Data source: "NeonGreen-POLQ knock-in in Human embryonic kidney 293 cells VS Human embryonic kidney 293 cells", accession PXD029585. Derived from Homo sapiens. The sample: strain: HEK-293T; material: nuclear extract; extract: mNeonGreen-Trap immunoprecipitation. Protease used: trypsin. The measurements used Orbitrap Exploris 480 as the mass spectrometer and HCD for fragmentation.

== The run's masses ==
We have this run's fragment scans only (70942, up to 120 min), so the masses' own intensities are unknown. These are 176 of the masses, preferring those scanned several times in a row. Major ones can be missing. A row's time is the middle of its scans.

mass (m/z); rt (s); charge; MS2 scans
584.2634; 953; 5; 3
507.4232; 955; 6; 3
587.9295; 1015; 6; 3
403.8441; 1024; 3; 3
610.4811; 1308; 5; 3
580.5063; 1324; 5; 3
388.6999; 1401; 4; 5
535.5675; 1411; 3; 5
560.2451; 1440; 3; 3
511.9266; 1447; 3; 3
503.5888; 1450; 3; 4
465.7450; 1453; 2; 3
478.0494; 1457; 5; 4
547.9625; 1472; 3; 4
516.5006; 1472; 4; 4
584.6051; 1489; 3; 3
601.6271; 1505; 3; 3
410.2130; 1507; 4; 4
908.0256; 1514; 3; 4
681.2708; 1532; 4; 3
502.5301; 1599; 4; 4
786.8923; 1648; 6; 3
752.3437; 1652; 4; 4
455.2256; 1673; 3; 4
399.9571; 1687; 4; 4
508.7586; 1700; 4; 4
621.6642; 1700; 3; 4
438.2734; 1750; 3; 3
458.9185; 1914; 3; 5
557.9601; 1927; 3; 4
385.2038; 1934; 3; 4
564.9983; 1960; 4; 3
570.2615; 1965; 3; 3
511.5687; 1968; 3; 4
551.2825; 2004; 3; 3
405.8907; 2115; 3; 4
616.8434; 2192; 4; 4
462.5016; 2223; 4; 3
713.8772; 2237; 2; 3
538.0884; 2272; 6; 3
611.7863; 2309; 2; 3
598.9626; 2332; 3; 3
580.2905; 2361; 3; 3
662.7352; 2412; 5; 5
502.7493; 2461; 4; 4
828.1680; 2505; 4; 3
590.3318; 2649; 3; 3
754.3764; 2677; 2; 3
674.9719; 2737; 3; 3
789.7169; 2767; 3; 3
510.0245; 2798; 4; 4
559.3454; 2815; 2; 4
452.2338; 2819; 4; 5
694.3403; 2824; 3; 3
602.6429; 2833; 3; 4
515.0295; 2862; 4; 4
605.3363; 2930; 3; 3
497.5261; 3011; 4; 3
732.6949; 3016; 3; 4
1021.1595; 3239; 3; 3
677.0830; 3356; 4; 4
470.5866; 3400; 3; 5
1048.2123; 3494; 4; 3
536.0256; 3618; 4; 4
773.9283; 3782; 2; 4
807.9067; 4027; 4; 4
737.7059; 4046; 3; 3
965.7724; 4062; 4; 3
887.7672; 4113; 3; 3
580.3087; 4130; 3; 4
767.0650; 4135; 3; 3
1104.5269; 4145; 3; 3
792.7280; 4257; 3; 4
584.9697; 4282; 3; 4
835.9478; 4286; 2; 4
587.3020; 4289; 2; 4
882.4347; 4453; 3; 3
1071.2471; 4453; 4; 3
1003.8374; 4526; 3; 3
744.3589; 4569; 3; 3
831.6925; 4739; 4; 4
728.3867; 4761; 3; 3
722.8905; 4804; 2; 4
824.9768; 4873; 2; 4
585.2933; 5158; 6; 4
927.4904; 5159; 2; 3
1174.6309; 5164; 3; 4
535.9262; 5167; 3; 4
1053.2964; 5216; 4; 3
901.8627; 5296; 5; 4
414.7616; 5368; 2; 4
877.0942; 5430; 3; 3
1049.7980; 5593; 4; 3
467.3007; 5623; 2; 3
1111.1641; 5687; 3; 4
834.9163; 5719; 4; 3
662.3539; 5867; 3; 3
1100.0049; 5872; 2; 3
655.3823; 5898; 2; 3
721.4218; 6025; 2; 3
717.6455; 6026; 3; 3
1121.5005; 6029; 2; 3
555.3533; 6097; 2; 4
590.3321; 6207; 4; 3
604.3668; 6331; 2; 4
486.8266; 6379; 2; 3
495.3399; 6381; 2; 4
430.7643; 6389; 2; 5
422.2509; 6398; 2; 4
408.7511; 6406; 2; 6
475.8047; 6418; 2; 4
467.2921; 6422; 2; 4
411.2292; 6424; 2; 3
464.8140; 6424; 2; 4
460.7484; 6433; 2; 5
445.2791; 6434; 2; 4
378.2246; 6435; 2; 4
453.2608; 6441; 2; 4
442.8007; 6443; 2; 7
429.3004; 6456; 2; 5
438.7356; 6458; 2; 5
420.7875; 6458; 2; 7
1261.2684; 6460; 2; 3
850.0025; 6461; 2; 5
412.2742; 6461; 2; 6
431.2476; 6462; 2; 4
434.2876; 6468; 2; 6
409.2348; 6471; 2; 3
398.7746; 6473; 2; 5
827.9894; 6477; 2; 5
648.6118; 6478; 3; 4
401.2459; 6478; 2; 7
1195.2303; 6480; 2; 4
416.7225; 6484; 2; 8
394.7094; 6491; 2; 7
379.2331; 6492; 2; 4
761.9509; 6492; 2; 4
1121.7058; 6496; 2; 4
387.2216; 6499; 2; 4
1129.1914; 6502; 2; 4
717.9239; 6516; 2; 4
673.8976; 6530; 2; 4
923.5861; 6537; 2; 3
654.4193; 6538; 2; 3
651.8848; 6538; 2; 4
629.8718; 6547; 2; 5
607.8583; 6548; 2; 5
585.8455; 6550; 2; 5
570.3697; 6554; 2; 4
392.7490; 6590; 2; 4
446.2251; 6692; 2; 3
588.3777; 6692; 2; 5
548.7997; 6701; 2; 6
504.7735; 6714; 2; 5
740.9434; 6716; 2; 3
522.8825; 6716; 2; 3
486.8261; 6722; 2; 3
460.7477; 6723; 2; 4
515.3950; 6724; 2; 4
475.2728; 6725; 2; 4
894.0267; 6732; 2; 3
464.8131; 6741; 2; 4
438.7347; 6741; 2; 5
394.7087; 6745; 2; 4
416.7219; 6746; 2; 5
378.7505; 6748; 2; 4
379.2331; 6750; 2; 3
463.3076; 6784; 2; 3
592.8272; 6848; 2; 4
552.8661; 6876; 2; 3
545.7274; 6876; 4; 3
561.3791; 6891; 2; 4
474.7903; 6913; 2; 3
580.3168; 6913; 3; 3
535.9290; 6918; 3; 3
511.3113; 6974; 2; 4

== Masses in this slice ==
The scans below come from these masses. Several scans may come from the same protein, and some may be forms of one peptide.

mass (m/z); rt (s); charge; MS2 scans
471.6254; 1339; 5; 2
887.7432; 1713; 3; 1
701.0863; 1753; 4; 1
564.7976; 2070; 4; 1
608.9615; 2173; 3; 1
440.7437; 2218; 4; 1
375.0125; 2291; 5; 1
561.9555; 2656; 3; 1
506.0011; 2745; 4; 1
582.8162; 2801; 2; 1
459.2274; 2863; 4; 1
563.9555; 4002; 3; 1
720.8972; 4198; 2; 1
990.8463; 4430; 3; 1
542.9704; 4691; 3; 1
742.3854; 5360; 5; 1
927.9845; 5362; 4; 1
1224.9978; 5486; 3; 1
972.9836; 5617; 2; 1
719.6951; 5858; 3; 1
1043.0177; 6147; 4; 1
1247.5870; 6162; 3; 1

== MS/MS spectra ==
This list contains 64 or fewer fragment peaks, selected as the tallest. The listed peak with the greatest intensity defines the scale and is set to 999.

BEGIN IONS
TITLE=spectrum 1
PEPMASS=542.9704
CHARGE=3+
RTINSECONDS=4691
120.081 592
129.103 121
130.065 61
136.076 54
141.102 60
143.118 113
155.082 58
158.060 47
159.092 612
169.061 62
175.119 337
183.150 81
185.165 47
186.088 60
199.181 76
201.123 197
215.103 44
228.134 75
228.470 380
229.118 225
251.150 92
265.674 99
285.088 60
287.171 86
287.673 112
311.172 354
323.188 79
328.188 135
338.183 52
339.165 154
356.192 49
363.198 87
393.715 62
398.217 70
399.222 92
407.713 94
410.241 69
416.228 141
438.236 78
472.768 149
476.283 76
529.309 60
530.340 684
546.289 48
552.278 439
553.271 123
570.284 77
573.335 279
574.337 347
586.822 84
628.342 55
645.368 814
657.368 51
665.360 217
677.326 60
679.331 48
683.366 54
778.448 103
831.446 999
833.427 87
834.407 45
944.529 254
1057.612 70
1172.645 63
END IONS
Best hit: QGGLVDLLWDGGLKR, high
Peak labels:
ion	m/z
imm(W)	159.092
b2-17	169.061
y1	175.119
b2	186.088
internal DL-28	201.123
internal VD	215.103
internal GGL	228.134
internal DL	229.118
y5^2	265.674
y6^2	323.188
internal LVD	328.188
b4-18	338.183
b4-17	339.165
b4	356.192
y7-17^2	407.713
y7^2	416.228
b5-17	438.236
y8^2	472.768
y9^2	529.309
y5	530.340
b6-18	552.278
b6	570.284
y10^2	586.822
y6-17	628.342
y6	645.368
b7-18	665.360
b7	683.366
b8-18	778.448
y7	831.446
y8	944.529
y9	1057.612
y10	1172.645

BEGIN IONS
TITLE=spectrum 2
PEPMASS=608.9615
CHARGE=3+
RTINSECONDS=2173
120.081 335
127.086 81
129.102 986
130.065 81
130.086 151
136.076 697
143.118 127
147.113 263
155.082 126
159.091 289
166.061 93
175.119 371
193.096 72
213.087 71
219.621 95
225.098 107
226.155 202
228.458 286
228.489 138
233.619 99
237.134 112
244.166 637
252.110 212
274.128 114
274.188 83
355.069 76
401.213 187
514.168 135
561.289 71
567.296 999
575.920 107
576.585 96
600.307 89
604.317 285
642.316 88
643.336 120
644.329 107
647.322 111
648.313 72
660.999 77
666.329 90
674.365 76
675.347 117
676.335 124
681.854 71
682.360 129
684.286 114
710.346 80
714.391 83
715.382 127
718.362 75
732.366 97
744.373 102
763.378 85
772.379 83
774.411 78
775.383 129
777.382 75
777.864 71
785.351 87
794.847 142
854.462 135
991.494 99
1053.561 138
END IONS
Best hit: HNM[Oxidation]DIGTWDNKGPVPK, fairly high
Peak labels:
ion	m/z
y1-18	129.102
y1-17	130.086
y1	147.113
imm(W)	159.091
y2-18	226.155
y2	244.166
b2	252.110
b4	514.168
b6	684.286
y8	854.462

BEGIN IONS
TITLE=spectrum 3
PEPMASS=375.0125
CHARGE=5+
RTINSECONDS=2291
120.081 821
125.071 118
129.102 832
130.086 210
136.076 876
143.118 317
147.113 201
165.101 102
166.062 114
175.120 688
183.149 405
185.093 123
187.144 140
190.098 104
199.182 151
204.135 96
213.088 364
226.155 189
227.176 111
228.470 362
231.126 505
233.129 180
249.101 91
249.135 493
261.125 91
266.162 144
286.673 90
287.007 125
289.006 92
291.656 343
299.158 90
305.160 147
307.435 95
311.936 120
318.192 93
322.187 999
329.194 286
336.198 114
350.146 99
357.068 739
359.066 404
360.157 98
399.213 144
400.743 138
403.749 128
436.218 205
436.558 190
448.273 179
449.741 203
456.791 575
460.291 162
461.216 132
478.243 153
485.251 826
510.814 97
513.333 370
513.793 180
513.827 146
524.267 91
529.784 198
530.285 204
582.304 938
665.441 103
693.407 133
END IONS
Best hit: KHPDFPKKPLTPYFR, fairly high
Peak labels:
ion	m/z
imm(F)	120.081
b2-17^2	125.071
imm(Y)	136.076
y1	175.120
b2-17	249.135
b2	266.162
y4^2	291.656
y2-17	305.160
y2	322.187
internal HPD	350.146
internal PDF	360.157
b4-17	461.216
b4	478.243
y3	485.251
y4	582.304

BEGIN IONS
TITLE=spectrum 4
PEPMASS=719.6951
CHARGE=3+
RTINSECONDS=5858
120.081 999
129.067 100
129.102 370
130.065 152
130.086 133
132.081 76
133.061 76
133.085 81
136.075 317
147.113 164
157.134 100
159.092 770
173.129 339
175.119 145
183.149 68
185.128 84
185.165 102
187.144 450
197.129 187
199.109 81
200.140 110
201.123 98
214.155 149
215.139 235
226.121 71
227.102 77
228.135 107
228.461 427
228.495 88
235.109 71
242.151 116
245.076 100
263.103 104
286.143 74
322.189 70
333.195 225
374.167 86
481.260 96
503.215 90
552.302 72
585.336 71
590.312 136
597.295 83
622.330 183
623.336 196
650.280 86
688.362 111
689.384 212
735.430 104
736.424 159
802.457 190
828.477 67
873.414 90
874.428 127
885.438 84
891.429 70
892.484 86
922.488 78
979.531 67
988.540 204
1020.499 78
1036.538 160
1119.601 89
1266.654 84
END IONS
Best hit: QLFPEFEFMWLVDEAKK, high
Peak labels:
ion	m/z
imm(F)	120.081
y1-18	129.102
y1-17	130.086
y1	147.113
imm(W)	159.092
a2	214.155
b2	242.151
internal PEFE	503.215
y5	590.312
b5-18	597.295
internal PEFEF	650.280
y6	689.384
y7	802.457
b7-18	873.414
b7	891.429
y8	988.540
b8-18	1020.499
y9	1119.601
y10	1266.654

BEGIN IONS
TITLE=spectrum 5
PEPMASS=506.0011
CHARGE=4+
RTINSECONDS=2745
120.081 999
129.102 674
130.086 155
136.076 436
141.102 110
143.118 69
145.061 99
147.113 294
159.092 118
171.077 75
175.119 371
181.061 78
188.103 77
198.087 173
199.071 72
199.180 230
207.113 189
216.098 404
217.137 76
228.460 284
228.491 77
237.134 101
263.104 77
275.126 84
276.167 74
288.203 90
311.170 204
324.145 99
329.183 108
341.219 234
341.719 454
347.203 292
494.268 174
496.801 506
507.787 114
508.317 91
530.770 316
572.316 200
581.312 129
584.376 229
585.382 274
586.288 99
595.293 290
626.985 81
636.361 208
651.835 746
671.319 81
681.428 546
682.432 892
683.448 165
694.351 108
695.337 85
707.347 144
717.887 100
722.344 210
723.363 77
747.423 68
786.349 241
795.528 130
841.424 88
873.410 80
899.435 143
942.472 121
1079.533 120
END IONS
Best hit: KWTNLSDPM[Oxidation]PVGQM[Oxidation]GTVK, low
Peak labels:
ion	m/z
y1-18	129.102
y1-17	130.086
y1	147.113
imm(W)	159.092
b8	942.472
y10	1079.533

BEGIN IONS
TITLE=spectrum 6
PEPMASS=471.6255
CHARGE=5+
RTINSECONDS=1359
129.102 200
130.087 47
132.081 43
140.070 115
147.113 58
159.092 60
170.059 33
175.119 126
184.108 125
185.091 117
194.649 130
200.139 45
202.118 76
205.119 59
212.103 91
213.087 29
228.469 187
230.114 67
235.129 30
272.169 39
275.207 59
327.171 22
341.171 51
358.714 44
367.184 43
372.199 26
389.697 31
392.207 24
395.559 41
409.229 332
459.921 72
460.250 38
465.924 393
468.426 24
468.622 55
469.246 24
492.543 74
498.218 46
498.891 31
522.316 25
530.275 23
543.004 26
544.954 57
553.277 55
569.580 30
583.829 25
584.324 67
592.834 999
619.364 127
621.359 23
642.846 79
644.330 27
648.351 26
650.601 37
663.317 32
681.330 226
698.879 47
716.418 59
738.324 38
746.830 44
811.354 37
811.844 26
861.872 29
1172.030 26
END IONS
Best hit: unidentified

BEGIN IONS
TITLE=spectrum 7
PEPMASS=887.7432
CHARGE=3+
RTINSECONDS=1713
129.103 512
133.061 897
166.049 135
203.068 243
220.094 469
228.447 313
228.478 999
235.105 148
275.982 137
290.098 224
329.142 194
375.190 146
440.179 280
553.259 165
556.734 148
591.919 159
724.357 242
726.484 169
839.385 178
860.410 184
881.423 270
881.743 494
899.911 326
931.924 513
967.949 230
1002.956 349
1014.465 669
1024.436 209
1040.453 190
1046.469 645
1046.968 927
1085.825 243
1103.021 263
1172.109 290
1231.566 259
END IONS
Best hit: QAEQLSAAGEGGDAGRM[Oxidation]DTEEARPAK, fairly high
Peak labels:
ion	m/z
y1-18	129.103
b3	329.142
b4-17	440.179
b5-17	553.259
y13^2	724.357
b9-17	839.385
prec-18^3	881.743
y18^2	931.924
y20^2	1002.956
y21^2	1046.469
y21^2 13C	1046.968
y22^2	1103.021
y24^2	1231.566

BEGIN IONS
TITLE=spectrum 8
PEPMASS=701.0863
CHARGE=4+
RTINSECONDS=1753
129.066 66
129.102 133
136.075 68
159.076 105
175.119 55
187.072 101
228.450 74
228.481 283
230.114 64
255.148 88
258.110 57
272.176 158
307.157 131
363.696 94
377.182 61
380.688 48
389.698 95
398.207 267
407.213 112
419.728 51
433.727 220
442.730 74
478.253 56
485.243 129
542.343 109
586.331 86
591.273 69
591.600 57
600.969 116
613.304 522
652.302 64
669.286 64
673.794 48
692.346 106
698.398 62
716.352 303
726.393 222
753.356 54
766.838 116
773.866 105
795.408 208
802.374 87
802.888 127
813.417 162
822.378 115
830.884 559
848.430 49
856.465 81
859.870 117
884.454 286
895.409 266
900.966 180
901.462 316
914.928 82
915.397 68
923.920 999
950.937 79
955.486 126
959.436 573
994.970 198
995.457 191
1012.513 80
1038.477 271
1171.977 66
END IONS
Best hit: RQAEQLSAAGEGGDAGRMDTEEARPAK, high
Peak labels:
ion	m/z
internal AG	129.066
y1-18	129.102
internal SA	159.076
internal GE	187.072
internal SAA	230.114
internal EQ	258.110
b5^2	307.157
b6^2	363.696
b7-18^2	398.207
b7^2	407.213
b8-18^2	433.727
b8^2	442.730
b9^2	478.253
b4	485.243
y5	542.343
b12-17^2	591.273
b5	613.304
y13^2	716.352
b6	726.393
y14^2	773.866
b7-18	795.408
y15^2	802.374
b7	813.417
y16-17^2	822.378
y16^2	830.884
a8	856.465
b8	884.454
y17^2	895.409
y8	901.462
y18-18^2	914.928
y18-17^2	915.397
y18^2	923.920
b19^2	950.937
b9	955.486
y19^2	959.436
y20^2	994.970
b10	1012.513
y21^2	1038.477

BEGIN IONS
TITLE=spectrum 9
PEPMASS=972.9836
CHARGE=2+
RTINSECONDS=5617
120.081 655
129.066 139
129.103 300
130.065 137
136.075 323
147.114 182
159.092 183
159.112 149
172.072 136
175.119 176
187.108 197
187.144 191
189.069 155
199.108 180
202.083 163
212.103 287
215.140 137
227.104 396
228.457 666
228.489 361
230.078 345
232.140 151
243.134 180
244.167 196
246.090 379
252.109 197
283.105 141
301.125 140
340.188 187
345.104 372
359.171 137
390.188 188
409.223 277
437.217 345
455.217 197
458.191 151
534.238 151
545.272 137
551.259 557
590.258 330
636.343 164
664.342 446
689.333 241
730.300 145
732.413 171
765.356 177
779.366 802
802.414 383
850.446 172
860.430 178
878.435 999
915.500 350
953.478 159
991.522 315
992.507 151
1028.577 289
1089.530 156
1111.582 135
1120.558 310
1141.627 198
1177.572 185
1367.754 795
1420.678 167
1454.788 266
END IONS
Best hit: GMGMNSPELLLLVENCPK, high
Peak labels:
ion	m/z
y1-18	129.103
y1	147.114
b2	189.069
y2	244.167
b3	246.090
internal PEL	340.188
y5	590.258
y6	689.333
y7	802.414
y15^2	850.446
y8	915.500
y9	1028.577
y12	1367.754
y13	1454.788

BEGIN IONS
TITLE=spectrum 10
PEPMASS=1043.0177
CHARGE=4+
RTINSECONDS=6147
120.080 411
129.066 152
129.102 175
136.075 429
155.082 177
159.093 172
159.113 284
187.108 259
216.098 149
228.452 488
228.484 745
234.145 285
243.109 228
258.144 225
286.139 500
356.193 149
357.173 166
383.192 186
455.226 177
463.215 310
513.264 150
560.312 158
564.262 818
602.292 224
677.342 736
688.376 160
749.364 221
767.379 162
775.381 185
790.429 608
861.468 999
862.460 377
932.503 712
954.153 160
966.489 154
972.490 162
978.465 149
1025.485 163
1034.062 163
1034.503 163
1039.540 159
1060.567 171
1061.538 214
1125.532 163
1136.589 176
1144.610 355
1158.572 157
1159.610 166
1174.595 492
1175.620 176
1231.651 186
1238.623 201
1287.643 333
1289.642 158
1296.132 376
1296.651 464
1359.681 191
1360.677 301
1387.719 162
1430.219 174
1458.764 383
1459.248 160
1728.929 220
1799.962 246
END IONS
Best hit: SVASQFFTQEEGPGIDGMTTSERVVDLLNQAALITNDSK, fairly high
Peak labels:
ion	m/z
imm(F)	120.080
y1-18	129.102
internal GP	155.082
a2	159.113
b2	187.108
internal SQ	216.098
y2	234.145
internal NQ	243.109
b3	258.144
internal GID	286.139
internal LNQ	356.193
internal PGID	383.192
b5-18	455.226
y4	463.215
y5	564.262
b6-18	602.292
y6	677.342
b7-18	749.364
b7	767.379
y7	790.429
y8	861.468
y9	932.503
y28^3	972.490
b9-18	978.465
y10	1060.567
b10	1125.532
y21^2	1144.610
y11	1174.595
y23^2	1238.623
y24-17^2	1287.643
y24^2	1296.132

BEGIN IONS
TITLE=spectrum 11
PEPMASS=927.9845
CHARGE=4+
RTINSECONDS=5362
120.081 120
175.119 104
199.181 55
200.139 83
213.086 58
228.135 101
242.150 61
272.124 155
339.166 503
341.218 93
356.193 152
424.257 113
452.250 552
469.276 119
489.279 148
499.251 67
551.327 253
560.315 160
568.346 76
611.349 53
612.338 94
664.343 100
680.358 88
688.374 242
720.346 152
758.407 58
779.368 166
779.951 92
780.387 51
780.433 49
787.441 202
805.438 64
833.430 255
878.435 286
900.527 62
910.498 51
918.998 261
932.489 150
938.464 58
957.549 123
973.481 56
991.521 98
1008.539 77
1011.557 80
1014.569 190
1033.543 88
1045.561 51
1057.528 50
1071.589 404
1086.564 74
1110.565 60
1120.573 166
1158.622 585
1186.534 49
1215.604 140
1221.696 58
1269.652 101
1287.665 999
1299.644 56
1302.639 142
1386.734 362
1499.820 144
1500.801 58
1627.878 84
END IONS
Best hit: QVIREDLGKEIHDLFQSFDDTPLGTASLAQVHK at M+1, low
Peak labels:
ion	m/z
imm(F)	120.081
a2	200.139
b2	228.135
b3	341.218
y12^2	611.349
y10	1011.557
y12	1221.696

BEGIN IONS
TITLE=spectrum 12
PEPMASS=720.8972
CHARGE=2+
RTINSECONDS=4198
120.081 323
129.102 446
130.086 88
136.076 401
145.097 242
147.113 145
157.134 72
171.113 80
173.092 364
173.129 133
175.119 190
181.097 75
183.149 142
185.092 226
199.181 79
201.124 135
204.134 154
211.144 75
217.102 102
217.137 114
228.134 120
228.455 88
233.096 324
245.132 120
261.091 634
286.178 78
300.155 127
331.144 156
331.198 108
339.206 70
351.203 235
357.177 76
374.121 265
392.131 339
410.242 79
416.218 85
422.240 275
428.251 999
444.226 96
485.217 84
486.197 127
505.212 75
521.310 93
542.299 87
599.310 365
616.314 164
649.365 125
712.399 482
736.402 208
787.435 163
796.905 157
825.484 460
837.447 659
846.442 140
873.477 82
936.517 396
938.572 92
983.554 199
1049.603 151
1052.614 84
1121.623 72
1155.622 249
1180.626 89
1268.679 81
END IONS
Best hit: TAICNLILGNPPSK, high
Peak labels:
ion	m/z
y1-18	129.102
y1-17	130.086
a2	145.097
y1	147.113
b2	173.092
b3	286.178
internal ICN	331.144
y3	331.198
y4-18	410.242
y4	428.251
internal ICNL	444.226
b5-18	485.217
b5-17	486.197
y5	542.299
y6	599.310
b6	616.314
y7	712.399
y8	825.484
y9	938.572
y10	1052.614
y11	1155.622
Further peaks fit a co-eluting peptide: EMMLVTSGAVAFGK, charge 2, m/z 720.86; its peaks: y2 204.134, b2 261.091, y3 351.203, b3 392.131, y4 422.240, b4 505.212, y5 521.310, y7 649.365, y8 736.402, y9 837.447, y10 936.517, y11 1049.603

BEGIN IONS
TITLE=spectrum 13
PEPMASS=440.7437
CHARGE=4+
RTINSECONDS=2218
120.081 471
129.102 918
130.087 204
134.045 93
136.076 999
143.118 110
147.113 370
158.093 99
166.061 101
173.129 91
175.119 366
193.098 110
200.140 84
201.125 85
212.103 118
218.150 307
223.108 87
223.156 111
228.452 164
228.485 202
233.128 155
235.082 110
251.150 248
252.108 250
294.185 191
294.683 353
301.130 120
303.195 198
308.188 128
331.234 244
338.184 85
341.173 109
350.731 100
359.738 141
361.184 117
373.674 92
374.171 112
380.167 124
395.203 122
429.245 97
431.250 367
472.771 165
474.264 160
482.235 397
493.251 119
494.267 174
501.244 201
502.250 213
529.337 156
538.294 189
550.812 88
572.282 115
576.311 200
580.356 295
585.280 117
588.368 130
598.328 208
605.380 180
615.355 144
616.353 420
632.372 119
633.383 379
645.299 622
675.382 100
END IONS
Best hit: NHQLYKPYTNGIIAK, fairly high
Peak labels:
ion	m/z
y1-18	129.102
y1-17	130.087
imm(Y)	136.076
y1	147.113
y2-18	200.140
y2-17	201.125
y2	218.150
b2-17	235.082
b2	252.108
y3	331.234
b3	380.167
b4	493.251

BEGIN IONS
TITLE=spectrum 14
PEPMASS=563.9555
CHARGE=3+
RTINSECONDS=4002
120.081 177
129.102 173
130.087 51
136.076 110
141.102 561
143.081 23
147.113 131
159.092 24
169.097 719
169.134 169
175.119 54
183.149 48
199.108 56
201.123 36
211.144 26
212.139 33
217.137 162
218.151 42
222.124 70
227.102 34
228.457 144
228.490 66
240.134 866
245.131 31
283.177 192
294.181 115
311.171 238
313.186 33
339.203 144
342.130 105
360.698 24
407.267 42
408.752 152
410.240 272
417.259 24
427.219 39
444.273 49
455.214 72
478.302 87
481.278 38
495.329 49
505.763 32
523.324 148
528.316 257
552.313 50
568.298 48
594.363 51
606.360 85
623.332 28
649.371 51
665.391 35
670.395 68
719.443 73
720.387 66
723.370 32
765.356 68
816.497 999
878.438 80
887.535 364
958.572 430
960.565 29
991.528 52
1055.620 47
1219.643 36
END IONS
Best hit: IMPEDIIINCSKDAK, fairly high
Peak labels:
ion	m/z
y1-18	129.102
y1-17	130.087
y1	147.113
y2-17	201.123
a2	217.137
y2	218.151
b2	245.131
y13^2	723.370
y7	765.356
y8	878.438
y9	991.528
y11	1219.643
Further peaks fit a co-eluting peptide: APAAPLQAIFK, charge 2, m/z 563.83; its peaks: b2 169.097, b3 240.134, y2 294.181, b4 311.171, y3 407.267, y4 478.302, y5 606.360, b7 649.371, y6 719.443, y7 816.497, y8 887.535, y9 958.572, y10 1055.620

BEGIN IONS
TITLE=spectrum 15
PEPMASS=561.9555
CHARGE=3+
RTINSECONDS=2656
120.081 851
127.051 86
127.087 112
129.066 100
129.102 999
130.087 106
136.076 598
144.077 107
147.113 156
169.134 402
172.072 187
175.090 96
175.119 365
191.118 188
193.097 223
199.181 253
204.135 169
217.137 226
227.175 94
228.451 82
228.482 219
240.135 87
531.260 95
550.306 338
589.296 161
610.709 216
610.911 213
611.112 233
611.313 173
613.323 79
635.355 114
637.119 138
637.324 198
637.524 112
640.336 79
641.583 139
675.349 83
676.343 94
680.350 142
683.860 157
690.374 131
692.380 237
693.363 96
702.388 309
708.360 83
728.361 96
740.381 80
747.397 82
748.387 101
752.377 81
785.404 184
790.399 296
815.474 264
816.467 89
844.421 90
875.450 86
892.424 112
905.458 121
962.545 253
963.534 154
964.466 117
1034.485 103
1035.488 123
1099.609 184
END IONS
Best hit: NGENGIHFLLNRDGK, high
Peak labels:
ion	m/z
imm(F)	120.081
y1-18	129.102
y1-17	130.087
a2	144.077
y1	147.113
b2	172.072
y2	204.135
y9^2	550.306
y5	589.296
y11^2	635.355
y12-17^2	683.860
y12^2	692.380
y6	702.388
y13-17^2	748.387
y14^2	785.404
y7	815.474
y8	962.545
b9-18	964.466
y9	1099.609

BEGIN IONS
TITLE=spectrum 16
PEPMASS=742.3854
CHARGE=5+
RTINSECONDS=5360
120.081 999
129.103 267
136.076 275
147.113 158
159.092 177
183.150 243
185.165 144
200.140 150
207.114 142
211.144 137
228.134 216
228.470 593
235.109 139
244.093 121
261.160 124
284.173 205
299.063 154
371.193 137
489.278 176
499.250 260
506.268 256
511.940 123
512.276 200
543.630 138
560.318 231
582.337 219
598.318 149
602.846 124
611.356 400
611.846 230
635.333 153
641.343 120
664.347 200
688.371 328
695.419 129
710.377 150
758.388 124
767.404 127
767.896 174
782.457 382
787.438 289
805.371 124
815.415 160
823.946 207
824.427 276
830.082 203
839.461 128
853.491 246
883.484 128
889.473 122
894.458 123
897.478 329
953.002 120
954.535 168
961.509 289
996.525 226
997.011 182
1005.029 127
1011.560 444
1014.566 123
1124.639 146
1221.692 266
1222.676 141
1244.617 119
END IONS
Best hit: QVIREDLGKEIHDLFQSFDDTPLGTASLAQVHK, high
Peak labels:
ion	m/z
imm(F)	120.081
y1-18	129.103
y1	147.113
internal PL-28	183.150
a2	200.140
internal SF-28	207.114
internal PL	211.144
b2	228.134
internal SF	235.109
internal LF	261.160
y2	284.173
b6^2	371.193
b13^3	511.940
b13^3 13C	512.276
y5	582.337
y12-17^2	602.846
y12^2	611.356
b16^3	641.343
y6	695.419
y14-18^2	710.377
b13^2	767.404
y15-18^2	767.896
y7	782.457
b14^2	823.946
y8	853.491
b8-17	894.458
b15^2	897.478
b16-17^2	953.002
y9	954.535
b16^2	961.509
b17-17^2	996.525
b17^2	1005.029
y10	1011.560
y11	1124.639
y12	1221.692

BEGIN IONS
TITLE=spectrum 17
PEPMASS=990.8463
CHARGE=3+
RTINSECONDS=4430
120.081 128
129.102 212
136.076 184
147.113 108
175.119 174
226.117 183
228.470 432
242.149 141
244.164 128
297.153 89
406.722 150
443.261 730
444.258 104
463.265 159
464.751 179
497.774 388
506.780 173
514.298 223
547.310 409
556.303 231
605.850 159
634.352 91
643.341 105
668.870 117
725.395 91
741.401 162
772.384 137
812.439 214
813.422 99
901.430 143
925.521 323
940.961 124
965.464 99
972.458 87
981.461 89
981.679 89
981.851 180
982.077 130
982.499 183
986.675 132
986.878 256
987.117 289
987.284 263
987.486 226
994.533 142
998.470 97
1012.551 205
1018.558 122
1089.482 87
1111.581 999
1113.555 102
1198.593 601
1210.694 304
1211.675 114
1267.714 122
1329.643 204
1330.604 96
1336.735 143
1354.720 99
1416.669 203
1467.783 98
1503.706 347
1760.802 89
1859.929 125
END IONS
Best hit: RLSAQGQAISVVGSLSSMSPLEEEAPQAK, high
Peak labels:
ion	m/z
y1-18	129.102
y1	147.113
internal PQ	226.117
internal APQ	297.153
b8^2	406.722
y4	443.261
b9^2	463.265
b10-18^2	497.774
b10^2	506.780
y5	514.298
b11-18^2	547.310
b12^2	605.850
b13^2	634.352
y6	643.341
b14-18^2	668.870
b7	741.401
y7	772.384
b8	812.439
y8	901.430
b9	925.521
b10-18	994.533
b10	1012.551
y11	1198.593
b12	1210.694
b13	1267.714
y12	1329.643
b14-18	1336.735
y13	1416.669
y14	1503.706

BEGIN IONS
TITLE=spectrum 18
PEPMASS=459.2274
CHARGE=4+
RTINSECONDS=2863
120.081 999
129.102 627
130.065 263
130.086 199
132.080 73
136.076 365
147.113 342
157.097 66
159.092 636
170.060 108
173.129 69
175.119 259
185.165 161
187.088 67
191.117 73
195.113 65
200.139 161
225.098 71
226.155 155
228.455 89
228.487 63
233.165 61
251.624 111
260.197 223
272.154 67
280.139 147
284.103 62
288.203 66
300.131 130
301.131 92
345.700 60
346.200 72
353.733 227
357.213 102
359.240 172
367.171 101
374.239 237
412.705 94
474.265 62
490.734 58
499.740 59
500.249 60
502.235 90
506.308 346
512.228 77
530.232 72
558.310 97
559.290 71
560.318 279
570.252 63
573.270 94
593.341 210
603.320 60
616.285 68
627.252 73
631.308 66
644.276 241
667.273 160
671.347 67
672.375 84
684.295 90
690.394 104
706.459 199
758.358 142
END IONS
Best hit: AAHSYNPKEFEWNLK, high
Peak labels:
ion	m/z
imm(F)	120.081
y1-18	129.102
y1-17	130.086
imm(Y)	136.076
y1	147.113
imm(W)	159.092
internal HS	225.098
internal PK	226.155
y2	260.197
y4-17^2	272.154
b3	280.139
internal WN	301.131
y3-17	357.213
b4	367.171
y3	374.239
b9-18^2	490.734
b9^2	499.740
b5-18	512.228
b5	530.232
y4	560.318
b10^2	573.270
a6	616.285
b6-17	627.252
internal PKEFE	631.308
b6	644.276
y5-18	671.347
Further peaks fit a co-eluting peptide: KYDYNPSFAIR, charge 3, m/z 458.57; its peaks: y1 175.119, y2 288.203, y3 359.240, y4 506.308, b4 570.252, y5 593.341, b5 684.295, y6 690.394

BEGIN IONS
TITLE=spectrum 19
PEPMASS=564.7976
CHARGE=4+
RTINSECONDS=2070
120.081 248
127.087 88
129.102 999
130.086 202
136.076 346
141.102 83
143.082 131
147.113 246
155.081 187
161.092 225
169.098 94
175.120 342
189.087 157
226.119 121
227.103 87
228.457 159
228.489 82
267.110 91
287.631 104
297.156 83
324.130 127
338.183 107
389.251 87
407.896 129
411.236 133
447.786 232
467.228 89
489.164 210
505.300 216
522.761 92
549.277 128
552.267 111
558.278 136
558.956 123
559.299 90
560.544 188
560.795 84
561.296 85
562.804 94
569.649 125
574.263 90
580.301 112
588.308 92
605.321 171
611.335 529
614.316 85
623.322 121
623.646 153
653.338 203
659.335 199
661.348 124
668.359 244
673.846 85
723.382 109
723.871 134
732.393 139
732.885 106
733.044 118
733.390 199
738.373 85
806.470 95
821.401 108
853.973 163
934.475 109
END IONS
Best hit: RRQLQEERPELSESELTR, fairly high
Peak labels:
ion	m/z
y1	175.120
y3	389.251
prec-17^4	560.544
prec-17^4 13C	560.795
b14^3	580.301
y5-17	588.308
y5	605.321
b15^3	623.322
b10-17^2	653.338
y7	821.401
y8	934.475

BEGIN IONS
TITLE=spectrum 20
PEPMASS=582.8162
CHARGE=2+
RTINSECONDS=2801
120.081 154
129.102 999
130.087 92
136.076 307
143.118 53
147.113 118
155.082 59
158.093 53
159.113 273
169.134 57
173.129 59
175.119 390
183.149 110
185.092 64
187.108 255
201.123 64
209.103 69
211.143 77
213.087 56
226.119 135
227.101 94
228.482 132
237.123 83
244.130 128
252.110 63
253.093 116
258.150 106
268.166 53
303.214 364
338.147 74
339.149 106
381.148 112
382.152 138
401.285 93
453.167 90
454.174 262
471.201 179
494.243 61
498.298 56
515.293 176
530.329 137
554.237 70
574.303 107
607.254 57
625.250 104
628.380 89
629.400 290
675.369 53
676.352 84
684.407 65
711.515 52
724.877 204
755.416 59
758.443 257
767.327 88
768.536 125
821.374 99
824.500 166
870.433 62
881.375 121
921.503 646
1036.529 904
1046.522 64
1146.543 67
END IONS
Best hit: KDYEVELLR, high
Peak labels:
ion	m/z
imm(Y)	136.076
y1-17	158.093
y1	175.119
b2-18	226.119
b2-17	227.101
b2	244.130
y3	401.285
y4	530.329
prec-17^2	574.303
y5	629.400
y6	758.443
y7	921.503
y8	1036.529

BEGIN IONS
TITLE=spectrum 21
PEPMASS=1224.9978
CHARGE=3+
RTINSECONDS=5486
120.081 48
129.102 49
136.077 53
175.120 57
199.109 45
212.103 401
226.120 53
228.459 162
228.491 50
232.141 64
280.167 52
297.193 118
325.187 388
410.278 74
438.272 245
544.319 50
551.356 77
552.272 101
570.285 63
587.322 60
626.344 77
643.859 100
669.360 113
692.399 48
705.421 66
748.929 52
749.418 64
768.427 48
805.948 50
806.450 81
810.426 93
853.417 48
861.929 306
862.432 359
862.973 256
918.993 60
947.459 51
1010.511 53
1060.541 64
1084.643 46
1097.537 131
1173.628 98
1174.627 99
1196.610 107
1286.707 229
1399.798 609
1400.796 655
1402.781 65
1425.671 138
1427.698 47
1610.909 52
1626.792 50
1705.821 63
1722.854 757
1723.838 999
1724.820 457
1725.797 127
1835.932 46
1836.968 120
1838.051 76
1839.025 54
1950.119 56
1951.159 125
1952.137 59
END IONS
Best hit: no confident match

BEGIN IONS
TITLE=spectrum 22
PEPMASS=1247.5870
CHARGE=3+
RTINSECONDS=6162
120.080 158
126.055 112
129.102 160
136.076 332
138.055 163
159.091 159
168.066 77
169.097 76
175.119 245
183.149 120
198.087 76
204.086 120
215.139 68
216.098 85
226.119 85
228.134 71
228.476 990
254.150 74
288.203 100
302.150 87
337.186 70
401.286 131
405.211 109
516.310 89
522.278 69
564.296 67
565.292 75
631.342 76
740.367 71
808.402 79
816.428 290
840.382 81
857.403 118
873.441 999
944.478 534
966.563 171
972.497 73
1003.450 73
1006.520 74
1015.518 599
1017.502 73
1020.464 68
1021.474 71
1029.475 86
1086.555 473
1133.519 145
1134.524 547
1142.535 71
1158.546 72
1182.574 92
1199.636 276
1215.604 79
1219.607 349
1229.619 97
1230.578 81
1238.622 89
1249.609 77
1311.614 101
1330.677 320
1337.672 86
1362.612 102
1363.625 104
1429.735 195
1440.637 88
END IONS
Best hit: VALNSNEEYNLDQEDSSGMTLVMLAAAGGQDDLLR at M+1, high
Peak labels:
ion	m/z
imm(Y)	136.076
y1	175.119
internal TL	215.139
internal LN	228.134
y2	288.203
y3	401.286
y4	516.310
y5	631.342
y7	816.428
b8-17	840.382
b8	857.403
y8	873.441
y9	944.478
y10	1015.518
b9	1020.464
b9 13C	1021.474
y11	1086.555
y12	1199.636
y13	1330.677
b12	1362.612
b12 13C	1363.625
y14	1429.735

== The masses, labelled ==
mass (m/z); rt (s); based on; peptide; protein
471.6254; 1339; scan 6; unknown; -
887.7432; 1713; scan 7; QAEQLSAAGEGGDAGRM[Oxidation]DTEEARPAK; PNO1
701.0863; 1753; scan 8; RQAEQLSAAGEGGDAGRMDTEEARPAK; PNO1
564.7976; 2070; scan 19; RRQLQEERPELSESELTR; UBTF
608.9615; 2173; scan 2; HNM[Oxidation]DIGTWDNKGPVPK; YTHDF1
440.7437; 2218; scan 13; NHQLYKPYTNGIIAK; GPAT4
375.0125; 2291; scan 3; KHPDFPKKPLTPYFR; UBTF
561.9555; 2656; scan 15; NGENGIHFLLNRDGK; GRSF1
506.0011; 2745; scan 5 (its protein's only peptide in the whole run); KWTNLSDPM[Oxidation]PVGQM[Oxidation]GTVK (uncertain); BPIFB6, if the peptide is right (rests on one peptide)
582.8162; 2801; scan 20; KDYEVELLR; UBTF
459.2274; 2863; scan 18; AAHSYNPKEFEWNLK; YTHDF1
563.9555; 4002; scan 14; IMPEDIIINCSKDAK; TOP1
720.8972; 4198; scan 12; TAICNLILGNPPSK; PNO1
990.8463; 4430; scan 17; RLSAQGQAISVVGSLSSMSPLEEEAPQAK; SYMPK
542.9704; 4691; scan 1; QGGLVDLLWDGGLKR; GPAT4
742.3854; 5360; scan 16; QVIREDLGKEIHDLFQSFDDTPLGTASLAQVHK; ADCK1
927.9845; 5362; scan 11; QVIREDLGKEIHDLFQSFDDTPLGTASLAQVHK at M+1 (uncertain); ADCK1, if the peptide is right
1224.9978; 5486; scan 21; unknown; -
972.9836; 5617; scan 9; GMGMNSPELLLLVENCPK; SYMPK
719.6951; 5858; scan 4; QLFPEFEFMWLVDEAKK; ADCK1
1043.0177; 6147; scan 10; SVASQFFTQEEGPGIDGMTTSERVVDLLNQAALITNDSK; SYMPK
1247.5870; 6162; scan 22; VALNSNEEYNLDQEDSSGMTLVMLAAAGGQDDLLR at M+1; MPHOSPH8

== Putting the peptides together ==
- Scans 1 and 13: 2 peptides of Glycerol-3-phosphate acyltransferase 4 (GPAT4, Q86UL3). These scans cover residues 69-83 and 413-427 of its 456 residues.
- Scans 2 and 18: 2 peptides of YTH domain-containing family protein 1 (YTHDF1, Q9BYJ9). These scans cover residues 267-282 and 373-387 of its 559 residues.
- Scans 3, 19 and 20: 3 peptides of Nucleolar transcription factor 1 (UBTF, P17480). These scans cover residues 107-121, 352-360 and 422-439 of its 764 residues.
- Scans 4 and 16: 2 peptides of AarF domain-containing protein kinase 1 (ADCK1, Q86TW2). These scans cover residues 139-171 and 209-225 of its 530 residues. Scan 11 may belong here too.
- Scans 7, 8 and 12: 3 peptides of RNA-binding protein PNO1 (PNO1, Q9NRX1). These scans cover residues 30-56 and 223-236 of its 252 residues.
- Scans 9, 10 and 17: 3 peptides of Symplekin (SYMPK, Q92797). These scans cover residues 13-51, 492-520 and 833-850 of its 1274 residues.